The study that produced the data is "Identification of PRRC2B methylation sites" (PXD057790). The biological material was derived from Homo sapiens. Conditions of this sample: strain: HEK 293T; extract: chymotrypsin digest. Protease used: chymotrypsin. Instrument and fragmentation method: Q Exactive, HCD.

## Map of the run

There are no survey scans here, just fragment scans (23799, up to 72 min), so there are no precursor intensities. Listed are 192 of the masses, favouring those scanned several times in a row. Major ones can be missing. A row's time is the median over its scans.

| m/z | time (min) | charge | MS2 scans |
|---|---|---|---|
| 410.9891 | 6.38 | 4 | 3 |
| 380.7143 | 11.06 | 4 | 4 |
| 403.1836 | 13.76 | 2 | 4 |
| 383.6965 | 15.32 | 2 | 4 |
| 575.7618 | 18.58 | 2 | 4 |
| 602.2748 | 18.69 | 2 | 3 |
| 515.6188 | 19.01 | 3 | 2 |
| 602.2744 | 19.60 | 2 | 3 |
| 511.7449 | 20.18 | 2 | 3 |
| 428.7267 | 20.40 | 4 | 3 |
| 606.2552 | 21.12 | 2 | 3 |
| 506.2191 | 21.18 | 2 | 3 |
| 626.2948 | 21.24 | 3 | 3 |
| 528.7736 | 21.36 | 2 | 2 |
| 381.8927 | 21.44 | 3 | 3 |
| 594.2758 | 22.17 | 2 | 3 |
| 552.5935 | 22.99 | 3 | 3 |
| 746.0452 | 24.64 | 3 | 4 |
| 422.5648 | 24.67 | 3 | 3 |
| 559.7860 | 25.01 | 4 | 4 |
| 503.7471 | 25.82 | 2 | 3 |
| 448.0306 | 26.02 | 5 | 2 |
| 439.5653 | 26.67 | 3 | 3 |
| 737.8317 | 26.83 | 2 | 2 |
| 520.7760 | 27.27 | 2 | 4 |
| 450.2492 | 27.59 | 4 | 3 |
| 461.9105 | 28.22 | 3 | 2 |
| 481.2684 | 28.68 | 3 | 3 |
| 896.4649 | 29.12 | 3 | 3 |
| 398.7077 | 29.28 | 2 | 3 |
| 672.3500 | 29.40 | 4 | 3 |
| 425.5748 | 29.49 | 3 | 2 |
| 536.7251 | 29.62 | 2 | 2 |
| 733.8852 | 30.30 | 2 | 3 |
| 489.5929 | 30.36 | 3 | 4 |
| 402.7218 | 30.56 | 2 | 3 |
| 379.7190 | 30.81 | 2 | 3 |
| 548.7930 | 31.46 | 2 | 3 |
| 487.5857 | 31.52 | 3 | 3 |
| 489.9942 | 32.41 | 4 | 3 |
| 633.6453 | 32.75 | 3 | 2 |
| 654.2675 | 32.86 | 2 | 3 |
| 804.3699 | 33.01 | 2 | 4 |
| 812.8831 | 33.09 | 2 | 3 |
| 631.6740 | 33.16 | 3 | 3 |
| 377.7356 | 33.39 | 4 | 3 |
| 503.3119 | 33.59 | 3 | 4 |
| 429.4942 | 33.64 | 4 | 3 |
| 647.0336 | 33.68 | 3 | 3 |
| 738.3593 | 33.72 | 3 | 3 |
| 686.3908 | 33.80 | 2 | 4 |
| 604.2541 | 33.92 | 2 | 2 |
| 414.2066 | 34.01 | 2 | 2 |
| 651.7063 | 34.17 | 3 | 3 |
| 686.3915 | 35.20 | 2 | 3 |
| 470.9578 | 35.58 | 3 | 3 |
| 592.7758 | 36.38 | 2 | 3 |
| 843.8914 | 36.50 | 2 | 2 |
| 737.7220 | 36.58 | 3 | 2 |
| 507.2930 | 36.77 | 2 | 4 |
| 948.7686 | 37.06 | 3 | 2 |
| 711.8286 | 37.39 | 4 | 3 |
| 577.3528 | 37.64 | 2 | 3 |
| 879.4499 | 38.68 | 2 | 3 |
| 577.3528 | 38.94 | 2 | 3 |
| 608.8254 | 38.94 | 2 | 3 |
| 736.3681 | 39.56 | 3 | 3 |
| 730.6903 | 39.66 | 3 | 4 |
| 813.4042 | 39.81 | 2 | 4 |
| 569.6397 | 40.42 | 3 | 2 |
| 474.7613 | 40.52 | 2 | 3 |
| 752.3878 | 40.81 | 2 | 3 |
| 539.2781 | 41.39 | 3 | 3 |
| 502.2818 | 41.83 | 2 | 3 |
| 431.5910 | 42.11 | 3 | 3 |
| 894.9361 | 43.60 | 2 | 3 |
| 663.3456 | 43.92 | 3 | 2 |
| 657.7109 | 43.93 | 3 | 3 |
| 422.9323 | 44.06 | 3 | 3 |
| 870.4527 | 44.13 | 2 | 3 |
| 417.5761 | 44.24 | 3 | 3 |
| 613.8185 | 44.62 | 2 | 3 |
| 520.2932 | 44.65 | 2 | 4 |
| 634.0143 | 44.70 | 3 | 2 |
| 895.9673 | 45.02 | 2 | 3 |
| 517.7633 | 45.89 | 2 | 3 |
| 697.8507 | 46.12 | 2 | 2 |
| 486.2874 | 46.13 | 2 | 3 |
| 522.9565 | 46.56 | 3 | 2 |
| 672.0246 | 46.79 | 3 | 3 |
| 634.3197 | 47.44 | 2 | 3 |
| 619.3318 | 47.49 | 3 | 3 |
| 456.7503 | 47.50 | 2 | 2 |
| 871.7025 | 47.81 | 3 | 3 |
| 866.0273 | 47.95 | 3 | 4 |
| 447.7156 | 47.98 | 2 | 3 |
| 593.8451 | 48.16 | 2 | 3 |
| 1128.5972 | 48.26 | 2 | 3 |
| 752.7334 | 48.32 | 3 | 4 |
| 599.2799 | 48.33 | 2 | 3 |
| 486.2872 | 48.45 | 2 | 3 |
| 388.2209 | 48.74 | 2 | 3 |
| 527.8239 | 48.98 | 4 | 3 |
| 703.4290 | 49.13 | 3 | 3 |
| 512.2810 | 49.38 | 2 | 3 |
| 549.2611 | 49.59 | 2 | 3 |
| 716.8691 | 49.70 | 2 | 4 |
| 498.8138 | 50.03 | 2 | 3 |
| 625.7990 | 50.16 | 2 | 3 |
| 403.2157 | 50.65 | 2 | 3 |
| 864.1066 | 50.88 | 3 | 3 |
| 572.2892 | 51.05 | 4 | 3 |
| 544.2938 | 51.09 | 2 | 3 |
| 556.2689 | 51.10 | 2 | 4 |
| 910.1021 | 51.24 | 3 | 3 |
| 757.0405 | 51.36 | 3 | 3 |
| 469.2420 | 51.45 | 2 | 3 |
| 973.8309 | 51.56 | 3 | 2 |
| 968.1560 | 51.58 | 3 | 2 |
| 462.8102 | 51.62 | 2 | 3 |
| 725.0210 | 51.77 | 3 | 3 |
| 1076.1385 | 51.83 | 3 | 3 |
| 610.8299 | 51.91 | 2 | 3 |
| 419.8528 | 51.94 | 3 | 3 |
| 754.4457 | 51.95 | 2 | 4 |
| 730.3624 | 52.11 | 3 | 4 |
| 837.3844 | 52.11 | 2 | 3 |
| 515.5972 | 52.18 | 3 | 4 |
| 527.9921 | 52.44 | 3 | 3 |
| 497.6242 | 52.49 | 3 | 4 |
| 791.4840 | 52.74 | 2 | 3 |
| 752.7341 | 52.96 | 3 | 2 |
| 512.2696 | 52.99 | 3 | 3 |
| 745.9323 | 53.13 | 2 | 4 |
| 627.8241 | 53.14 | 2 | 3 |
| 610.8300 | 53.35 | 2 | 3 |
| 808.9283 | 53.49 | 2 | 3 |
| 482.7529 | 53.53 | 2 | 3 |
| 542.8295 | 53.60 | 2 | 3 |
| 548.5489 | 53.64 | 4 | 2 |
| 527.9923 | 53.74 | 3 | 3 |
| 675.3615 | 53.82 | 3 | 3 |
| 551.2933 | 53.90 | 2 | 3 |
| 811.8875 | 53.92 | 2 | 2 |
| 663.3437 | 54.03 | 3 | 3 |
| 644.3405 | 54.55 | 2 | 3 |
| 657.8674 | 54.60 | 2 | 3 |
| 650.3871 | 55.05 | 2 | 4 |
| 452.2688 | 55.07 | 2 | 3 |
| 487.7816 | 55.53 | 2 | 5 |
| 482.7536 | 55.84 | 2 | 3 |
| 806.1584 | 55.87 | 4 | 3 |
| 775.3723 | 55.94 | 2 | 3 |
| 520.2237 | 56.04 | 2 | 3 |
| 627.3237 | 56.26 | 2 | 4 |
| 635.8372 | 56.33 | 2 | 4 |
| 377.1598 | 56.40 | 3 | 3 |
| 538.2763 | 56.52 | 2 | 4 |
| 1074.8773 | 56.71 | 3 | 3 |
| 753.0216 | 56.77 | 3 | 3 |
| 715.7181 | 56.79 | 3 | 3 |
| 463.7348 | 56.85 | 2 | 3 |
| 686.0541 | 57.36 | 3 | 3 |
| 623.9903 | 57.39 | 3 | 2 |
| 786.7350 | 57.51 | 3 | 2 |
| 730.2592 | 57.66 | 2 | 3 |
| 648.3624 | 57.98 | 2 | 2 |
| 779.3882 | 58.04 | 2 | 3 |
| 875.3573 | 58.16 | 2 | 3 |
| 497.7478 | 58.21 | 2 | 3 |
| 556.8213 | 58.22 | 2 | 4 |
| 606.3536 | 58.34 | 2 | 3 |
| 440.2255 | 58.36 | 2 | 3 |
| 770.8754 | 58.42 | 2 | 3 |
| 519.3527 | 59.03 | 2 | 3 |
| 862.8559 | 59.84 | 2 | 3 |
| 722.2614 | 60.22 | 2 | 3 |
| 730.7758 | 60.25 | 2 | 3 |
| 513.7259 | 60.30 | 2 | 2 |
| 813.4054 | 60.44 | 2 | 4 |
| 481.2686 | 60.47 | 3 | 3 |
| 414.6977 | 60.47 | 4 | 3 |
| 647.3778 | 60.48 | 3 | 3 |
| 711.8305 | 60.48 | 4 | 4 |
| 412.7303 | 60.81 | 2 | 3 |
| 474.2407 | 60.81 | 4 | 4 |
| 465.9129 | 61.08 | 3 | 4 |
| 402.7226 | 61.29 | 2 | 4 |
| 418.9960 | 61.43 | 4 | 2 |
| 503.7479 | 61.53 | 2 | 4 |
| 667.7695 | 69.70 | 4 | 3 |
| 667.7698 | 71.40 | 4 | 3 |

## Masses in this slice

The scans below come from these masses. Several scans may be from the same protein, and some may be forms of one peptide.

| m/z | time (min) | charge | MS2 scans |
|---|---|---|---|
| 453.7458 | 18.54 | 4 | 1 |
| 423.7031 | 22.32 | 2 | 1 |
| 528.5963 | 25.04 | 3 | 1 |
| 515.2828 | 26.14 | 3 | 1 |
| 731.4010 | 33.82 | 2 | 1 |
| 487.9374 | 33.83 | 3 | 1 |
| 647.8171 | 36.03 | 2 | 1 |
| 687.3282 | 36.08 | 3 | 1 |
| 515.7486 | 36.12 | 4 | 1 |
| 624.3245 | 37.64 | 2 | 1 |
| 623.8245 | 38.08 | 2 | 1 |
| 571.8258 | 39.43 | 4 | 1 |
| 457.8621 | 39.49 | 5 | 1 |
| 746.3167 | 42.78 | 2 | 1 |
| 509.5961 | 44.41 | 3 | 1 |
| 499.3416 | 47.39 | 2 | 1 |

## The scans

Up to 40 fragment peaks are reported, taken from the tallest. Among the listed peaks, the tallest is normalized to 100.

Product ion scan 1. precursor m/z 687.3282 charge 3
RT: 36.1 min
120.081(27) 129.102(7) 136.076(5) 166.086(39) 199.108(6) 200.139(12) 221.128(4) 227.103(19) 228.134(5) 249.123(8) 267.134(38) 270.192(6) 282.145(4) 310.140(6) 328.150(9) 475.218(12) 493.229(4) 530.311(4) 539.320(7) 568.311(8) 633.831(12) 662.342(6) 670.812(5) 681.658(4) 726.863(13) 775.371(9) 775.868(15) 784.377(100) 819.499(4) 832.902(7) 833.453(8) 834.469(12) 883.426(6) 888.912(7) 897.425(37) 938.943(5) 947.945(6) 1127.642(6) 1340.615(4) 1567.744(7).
Proposed peptides: {"NIGKRHLANMMGEDPETF": "99%"}
Marked peaks:
166.086  y1 +F
267.134  y2 +T
493.229  y4 +PE
228.134  b2 +NI
819.499  b7
568.311  b10^2 +ANM
633.831  b11^2 +M
662.342  b12^2 +G
726.863  b13^2 +E
1567.744  b14 +D
784.377  b14^2
832.902  b15^2 +P
897.425  b16^2 +E
947.945  b17^2 +T
249.123  y2-18
475.218  y4-18
775.371  b14-18^2
775.868  b14-17^2
888.912  b16-17^2
938.943  b17-18^2
200.139  a2
681.658  p-17^3
199.108  internal PE-28
227.103  internal PE
310.140  internal PET-18
328.150  internal PET
120.081  F immonium

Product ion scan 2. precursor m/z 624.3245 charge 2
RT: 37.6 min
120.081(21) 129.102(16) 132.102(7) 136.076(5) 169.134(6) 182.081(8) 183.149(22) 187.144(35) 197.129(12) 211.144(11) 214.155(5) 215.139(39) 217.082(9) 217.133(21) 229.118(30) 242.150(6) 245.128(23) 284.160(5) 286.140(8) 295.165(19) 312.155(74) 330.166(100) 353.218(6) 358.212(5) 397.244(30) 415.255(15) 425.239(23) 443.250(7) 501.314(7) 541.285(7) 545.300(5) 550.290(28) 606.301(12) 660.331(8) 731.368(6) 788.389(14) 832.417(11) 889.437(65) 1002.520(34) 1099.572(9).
Proposed peptides: {"FPITQDREQL isolated at M+1": "99%"}
Marked peaks:
132.102  y1 +L
545.300  y4 +REQ
660.331  y5 +D
788.389  y6 +Q
889.437  y7 +T
1002.520  y8 +I
1099.572  y9 +P
550.290  y9^2
245.128  b2 +FP
358.212  b3 +I
242.150  y2-18
541.285  y9-18^2
217.133  a2
120.081  F immonium

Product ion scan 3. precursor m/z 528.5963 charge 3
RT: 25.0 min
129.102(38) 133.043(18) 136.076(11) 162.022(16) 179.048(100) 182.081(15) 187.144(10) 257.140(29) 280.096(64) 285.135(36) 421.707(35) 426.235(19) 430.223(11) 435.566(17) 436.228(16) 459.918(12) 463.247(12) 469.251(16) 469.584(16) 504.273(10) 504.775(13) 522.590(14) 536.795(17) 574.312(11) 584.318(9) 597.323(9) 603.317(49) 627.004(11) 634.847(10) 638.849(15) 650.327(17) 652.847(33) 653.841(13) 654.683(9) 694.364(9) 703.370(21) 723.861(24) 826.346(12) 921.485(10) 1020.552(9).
Proposed peptides: {"HFVDRLGKHDVTC[+57.0215]": "90%"}
Marked peaks:
179.048  y1 +C[+57.0215]
280.096  y2 +T
650.327  y11^2
723.861  y12^2 +F
285.135  b2 +HF
603.317  b10^2
652.847  b11^2 +V
703.370  b12^2 +T
536.795  b9-18^2
694.364  b12-18^2
257.140  a2
522.590  p-18^3
133.043  C(cam) immonium

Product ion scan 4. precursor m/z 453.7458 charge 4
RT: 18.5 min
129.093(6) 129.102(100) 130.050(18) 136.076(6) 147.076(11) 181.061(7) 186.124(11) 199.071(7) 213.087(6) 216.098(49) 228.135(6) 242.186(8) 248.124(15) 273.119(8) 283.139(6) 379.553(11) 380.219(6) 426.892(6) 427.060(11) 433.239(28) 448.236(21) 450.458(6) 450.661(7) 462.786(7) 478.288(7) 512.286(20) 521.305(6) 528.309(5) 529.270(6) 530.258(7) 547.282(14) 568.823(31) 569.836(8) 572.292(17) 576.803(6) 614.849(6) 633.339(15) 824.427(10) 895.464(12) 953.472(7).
Proposed peptides: {"IKAPKRETPDENGKTQ": "90%"}
Marked peaks:
147.076  y1 +Q
248.124  y2 +T
433.239  y4 +GK
547.282  y5 +N
242.186  b2 +IK
462.786  b8^2
568.823  b10^2 +PD
379.553  b10^3
633.339  b11^2 +E
130.050  y1-17
529.270  y5-18
530.258  y5-17

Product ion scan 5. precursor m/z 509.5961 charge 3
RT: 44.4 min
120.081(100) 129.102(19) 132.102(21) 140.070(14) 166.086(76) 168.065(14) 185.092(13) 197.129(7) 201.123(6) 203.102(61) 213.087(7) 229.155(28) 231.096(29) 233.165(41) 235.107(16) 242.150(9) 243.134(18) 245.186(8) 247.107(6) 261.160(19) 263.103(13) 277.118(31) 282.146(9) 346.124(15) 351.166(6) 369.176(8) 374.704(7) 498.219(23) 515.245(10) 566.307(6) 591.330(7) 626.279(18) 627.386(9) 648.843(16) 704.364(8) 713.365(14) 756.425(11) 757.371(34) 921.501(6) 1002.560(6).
Proposed peptides: {"TEDFIKKQIEEF": "90%"}
Marked peaks:
166.086  y1 +F
921.501  y7
591.330  y9^2 +FI
648.843  y10^2 +D
713.365  y11^2 +E
231.096  b2 +TE
346.124  b3 +D
277.118  y2-18
704.364  y11-18^2
213.087  b2-18
203.102  a2
233.165  internal FI-28
235.107  internal DF-28
242.150  internal QI
243.134  internal IE
261.160  internal FI
263.103  internal DF
120.081  F immonium

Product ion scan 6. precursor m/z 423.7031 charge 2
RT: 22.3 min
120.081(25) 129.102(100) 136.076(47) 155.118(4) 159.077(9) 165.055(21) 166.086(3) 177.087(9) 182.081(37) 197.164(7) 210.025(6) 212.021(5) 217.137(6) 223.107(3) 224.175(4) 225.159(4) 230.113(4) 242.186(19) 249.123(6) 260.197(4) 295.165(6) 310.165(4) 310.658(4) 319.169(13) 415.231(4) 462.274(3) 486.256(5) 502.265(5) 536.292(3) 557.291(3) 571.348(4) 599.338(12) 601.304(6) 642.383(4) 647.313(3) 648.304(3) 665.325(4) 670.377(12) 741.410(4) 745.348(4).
Proposed peptides: {"TGKQSYY": "90%"}
Marked peaks:
182.081  y1 +Y
745.348  y6
159.077  b2 +TG
415.231  b4 +KQ
502.265  b5 +S
665.325  b6 +Y
647.313  b6-18
648.304  b6-17
136.076  Y immonium

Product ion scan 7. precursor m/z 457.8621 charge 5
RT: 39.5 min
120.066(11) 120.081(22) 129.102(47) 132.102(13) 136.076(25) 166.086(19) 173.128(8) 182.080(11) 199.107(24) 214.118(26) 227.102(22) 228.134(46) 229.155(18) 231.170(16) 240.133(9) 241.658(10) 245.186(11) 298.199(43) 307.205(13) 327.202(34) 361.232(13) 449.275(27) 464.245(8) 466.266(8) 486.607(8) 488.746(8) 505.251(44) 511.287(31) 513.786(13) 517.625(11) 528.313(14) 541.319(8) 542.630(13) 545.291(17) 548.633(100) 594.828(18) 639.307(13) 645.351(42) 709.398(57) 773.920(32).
Proposed peptides: {"QAKSLLPEKTVTRDVIGSRW isolated at M+1": "90%"}
Marked peaks:
505.251  y4
545.291  y9^2
594.828  y10^2 +V
645.351  y11^2 +T
709.398  y12^2 +K
773.920  y13^2 +E
548.633  y14^3 +P
528.313  b5
511.287  b5-17

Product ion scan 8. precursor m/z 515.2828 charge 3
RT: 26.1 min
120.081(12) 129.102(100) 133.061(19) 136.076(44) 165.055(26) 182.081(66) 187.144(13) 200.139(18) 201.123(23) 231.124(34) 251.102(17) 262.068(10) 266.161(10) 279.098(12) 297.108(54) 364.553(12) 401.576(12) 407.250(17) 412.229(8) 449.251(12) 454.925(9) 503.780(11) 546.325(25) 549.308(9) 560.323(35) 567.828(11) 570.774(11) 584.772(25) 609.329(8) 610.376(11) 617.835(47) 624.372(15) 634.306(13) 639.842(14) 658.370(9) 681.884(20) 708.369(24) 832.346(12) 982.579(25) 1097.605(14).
Proposed peptides: {"KHGSGRIKVNGIDY": "90%"}
Marked peaks:
182.081  y1 +Y
297.108  y2 +D
639.842  y12^2
708.369  y13^2 +H
266.161  b2 +KH
567.828  b11^2
624.372  b12^2 +I
681.884  b13^2 +D
279.098  y2-18
136.076  Y immonium

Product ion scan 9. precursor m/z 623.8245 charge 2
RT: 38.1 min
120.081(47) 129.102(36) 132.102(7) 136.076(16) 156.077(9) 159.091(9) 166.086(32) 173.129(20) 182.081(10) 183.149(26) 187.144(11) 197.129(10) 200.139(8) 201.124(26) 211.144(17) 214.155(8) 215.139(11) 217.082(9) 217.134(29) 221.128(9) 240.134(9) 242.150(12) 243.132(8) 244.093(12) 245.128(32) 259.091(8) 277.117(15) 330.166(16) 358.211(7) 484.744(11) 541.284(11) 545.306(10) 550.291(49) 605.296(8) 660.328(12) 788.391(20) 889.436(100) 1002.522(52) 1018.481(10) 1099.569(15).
Proposed peptides: {"FPITQDREQL": "99%"}
Marked peaks:
132.102  y1 +L
545.306  y4 +REQ
660.328  y5 +D
788.391  y6 +Q
889.436  y7 +T
1002.522  y8 +I
1099.569  y9 +P
550.291  y9^2
245.128  b2 +FP
358.211  b3 +I
242.150  y2-18
243.132  y2-17
541.284  y9-18^2
217.134  a2
183.149  internal PI-28
187.144  internal IT-28
197.129  internal IT-18
211.144  internal PI
215.139  internal IT
244.093  internal QD
120.081  F immonium

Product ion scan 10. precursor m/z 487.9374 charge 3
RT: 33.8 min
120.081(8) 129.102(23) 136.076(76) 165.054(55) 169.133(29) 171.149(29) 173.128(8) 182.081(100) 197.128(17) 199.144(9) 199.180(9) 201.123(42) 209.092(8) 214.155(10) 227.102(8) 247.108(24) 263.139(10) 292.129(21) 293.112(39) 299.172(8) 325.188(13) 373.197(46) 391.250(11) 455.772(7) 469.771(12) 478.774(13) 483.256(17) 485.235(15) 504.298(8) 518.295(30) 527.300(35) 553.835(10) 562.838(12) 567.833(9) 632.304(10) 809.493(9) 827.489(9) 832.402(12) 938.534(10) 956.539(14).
Proposed peptides: {"ESKKQLIEPVQY": "90%"}
Marked peaks:
182.081  y1 +Y
956.539  b8
478.774  b8^2
527.300  b9^2 +P
292.129  y2-18
293.112  y2-17
809.493  b7-18
938.534  b8-18
469.771  b8-18^2
518.295  b9-18^2
567.833  b10-18^2
169.133  internal PV-28
197.128  internal PV
209.092  internal EP-18
227.102  internal EP
325.188  internal PVQ
136.076  Y immonium

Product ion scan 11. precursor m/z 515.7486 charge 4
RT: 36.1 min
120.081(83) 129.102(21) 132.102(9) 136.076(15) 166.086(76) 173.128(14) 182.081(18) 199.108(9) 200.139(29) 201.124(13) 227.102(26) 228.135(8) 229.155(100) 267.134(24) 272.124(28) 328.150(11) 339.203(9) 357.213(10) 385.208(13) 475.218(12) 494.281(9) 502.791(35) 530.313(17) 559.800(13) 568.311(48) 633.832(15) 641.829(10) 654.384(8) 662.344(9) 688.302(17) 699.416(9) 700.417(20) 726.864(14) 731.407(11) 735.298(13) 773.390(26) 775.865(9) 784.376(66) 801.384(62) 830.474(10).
The same neutral mass as scan 1, in a different charge state and at about the same time. Shared peaks include scan 1's b2, b10^2, b11^2, b12^2, b13^2, b14^2, y1 and y2.
Proposed peptides: {"NIGKRHLANMMGEDPETF": "99%"}
Marked peaks:
166.086  y1 +F
267.134  y2 +T
228.135  b2 +NI
502.791  b9^2
568.311  b10^2 +M
633.832  b11^2 +M
662.344  b12^2 +G
726.864  b13^2 +E
784.376  b14^2 +D
475.218  y4-18
494.281  b9-17^2
559.800  b10-17^2
775.865  b14-17^2
200.139  a2
199.108  internal PE-28
227.102  internal PE
328.150  internal PET
120.081  F immonium

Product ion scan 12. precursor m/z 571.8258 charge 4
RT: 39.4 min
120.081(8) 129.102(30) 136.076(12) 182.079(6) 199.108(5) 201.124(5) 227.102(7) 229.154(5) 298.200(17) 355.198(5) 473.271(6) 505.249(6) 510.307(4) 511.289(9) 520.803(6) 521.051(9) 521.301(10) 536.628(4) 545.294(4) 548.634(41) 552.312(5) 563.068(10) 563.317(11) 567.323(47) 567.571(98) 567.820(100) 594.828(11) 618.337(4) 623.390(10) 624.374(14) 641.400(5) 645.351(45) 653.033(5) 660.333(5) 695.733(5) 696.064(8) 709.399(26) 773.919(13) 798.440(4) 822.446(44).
Proposed peptides: {"QAKSLLPEKTVTRDVIGSRW": "99%"}
Marked peaks:
505.249  y4
618.337  y5 +I
545.294  y9^2
594.828  y10^2 +V
645.351  y11^2 +T
709.399  y12^2 +K
473.271  y12^3
773.919  y13^2 +E
822.446  y14^2 +P
548.634  y14^3
653.033  y17^3 +SLL
695.733  y18^3 +K
641.400  b6
510.307  b5-18
511.289  b5-17
623.390  b6-18
624.374  b6-17
567.323  p-18^4
567.571  p-17^4
199.108  internal PE-28
201.124  internal SL
227.102  internal PE
355.198  internal PEK
567.820  p-17^4 iso1
696.064  y18^3 iso1

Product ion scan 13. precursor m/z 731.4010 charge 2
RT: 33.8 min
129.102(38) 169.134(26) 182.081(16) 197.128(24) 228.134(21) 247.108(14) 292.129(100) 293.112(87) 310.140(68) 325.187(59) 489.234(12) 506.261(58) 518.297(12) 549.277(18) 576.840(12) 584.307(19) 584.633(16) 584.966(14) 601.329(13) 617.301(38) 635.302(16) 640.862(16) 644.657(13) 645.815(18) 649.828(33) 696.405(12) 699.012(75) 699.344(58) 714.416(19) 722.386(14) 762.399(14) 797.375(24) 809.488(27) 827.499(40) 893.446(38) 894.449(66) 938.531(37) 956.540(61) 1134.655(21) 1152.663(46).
Proposed peptides: {"ESKKQLIEPVQY": "99%"}
Marked peaks:
182.081  y1 +Y
310.140  y2 +Q
506.261  y4 +PV
635.302  y5 +E
601.329  b5
714.416  b6 +L
827.499  b7 +I
956.540  b8 +E
1152.663  b10 +PV
576.840  b10^2
640.862  b11^2 +Q
292.129  y2-18
293.112  y2-17
489.234  y4-17
584.307  b5-17
696.405  b6-18
809.488  b7-18
938.531  b8-18
518.297  b9-18^2
1134.655  b10-18
169.134  internal PV-28
197.128  internal PV
228.134  internal VQ
325.187  internal PVQ

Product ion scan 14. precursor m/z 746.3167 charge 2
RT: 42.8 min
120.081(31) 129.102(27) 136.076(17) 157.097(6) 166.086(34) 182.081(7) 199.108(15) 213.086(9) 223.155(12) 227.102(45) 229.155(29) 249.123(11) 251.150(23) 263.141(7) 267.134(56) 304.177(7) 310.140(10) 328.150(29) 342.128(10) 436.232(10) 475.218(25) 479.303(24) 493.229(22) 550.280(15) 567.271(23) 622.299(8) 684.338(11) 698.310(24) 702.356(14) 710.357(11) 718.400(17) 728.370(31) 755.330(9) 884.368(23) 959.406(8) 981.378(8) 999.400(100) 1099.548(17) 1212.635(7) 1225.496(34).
Relative to scan 1, the neutral mass is about 568.34 Da lighter. Shared peaks include that scan's y1, y2 and y4. Shifted by that mass: scan 1's b7 to 251.150 (b2 here), b14 to 999.400 (b9 here).
Proposed peptides: {"HLANMMGEDPETF": "99%"}
Marked peaks:
166.086  y1 +F
267.134  y2 +T
493.229  y4 +PE
251.150  b2 +HL
436.232  b4 +AN
567.271  b5 +M
698.310  b6 +M
755.330  b7 +G
884.368  b8 +E
999.400  b9 +D
1225.496  b11 +PE
249.123  y2-18
475.218  y4-18
304.177  b3-18
223.155  a2
199.108  internal PE-28
213.086  internal DP
227.102  internal PE
310.140  internal PET-18
328.150  internal PET
342.128  internal EDP
120.081  F immonium

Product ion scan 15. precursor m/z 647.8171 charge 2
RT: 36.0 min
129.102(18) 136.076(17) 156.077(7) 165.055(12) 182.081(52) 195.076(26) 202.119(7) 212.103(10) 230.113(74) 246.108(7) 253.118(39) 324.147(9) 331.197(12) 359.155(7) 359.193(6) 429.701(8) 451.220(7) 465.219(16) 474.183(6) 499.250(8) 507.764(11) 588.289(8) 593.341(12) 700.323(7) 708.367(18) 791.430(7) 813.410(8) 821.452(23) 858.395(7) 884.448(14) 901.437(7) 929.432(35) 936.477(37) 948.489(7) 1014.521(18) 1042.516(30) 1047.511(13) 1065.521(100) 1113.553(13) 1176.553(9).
Proposed peptides: {"TQEDIDRAIAY": "99%"}
Marked peaks:
182.081  y1 +Y
253.118  y2 +A
593.341  y5 +RAI
708.367  y6 +D
821.452  y7 +I
936.477  y8 +D
1065.521  y9 +E
230.113  b2 +TQ
359.155  b3 +E
474.183  b4 +D
858.395  b7 +IDR
429.701  b7^2
929.432  b8 +A
465.219  b8^2
1042.516  b9 +I
1113.553  b10 +A
1047.511  y9-18
1176.553  y10-17
588.289  y10-18^2
212.103  b2-18
202.119  a2
901.437  a8
1014.521  a9
136.076  Y immonium

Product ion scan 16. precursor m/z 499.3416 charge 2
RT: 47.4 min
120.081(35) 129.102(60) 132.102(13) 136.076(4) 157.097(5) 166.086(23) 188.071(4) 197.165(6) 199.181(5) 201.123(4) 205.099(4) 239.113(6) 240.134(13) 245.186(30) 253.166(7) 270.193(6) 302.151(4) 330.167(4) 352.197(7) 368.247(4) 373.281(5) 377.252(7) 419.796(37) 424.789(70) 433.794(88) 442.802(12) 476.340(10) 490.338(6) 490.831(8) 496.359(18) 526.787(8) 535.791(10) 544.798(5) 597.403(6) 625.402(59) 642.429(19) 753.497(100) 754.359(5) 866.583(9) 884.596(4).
Proposed peptides: {"IRLLEKLL": "98%"}
Marked peaks:
132.102  y1 +L
245.186  y2 +L
373.281  y3 +K
884.596  y7
442.802  y7^2
270.193  b2 +IR
496.359  b4 +LL
625.402  b5 +E
753.497  b6 +K
377.252  b6^2
866.583  b7 +L
433.794  b7^2
597.403  y5-18
253.166  b2-17
368.247  b6-18^2
424.789  b7-18^2
490.338  p-18^2
490.831  p-17^2

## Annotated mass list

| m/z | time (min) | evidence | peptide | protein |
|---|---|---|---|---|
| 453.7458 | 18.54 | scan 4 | IKAPKRETPDENGKTQ | RSBN1 |
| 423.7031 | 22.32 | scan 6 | TGKQSYY | MRPS9 |
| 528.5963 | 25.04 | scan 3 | HFVDRLGKHDVTC[+57.0215] | MRPS9 |
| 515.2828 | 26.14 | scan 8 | KHGSGRIKVNGIDY | MRPS9 |
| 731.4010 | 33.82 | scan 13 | ESKKQLIEPVQY | MRPS9 |
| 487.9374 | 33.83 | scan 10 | ESKKQLIEPVQY | MRPS9 |
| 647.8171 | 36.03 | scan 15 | TQEDIDRAIAY | MRPS9 |
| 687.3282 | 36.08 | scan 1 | NIGKRHLANMMGEDPETF | MRPS9 |
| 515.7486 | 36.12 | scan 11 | NIGKRHLANMMGEDPETF | MRPS9 |
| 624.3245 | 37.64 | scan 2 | FPITQDREQL isolated at M+1 | MRPS9 |
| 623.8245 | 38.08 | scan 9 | FPITQDREQL | MRPS9 |
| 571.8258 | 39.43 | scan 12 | QAKSLLPEKTVTRDVIGSRW | MRPS9 |
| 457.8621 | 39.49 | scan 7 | QAKSLLPEKTVTRDVIGSRW isolated at M+1 | MRPS9 |
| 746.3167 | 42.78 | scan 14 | HLANMMGEDPETF | MRPS9 |
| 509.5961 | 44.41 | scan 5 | TEDFIKKQIEEF | MRPS9 |
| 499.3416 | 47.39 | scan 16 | IRLLEKLL | MRPS9 |

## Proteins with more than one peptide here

- Scans 1, 2, 3, 5, 6, 7, 8, 9, 10, 11, 12, 13, 14, 15 and 16: 11 peptides of Small ribosomal subunit protein uS9m (MRPS9, P82933). These scans cover residues 70-110, 153-159, 180-199, 222-229, 251-262, 287-300, 304-313 and 318-330 of its 396 residues.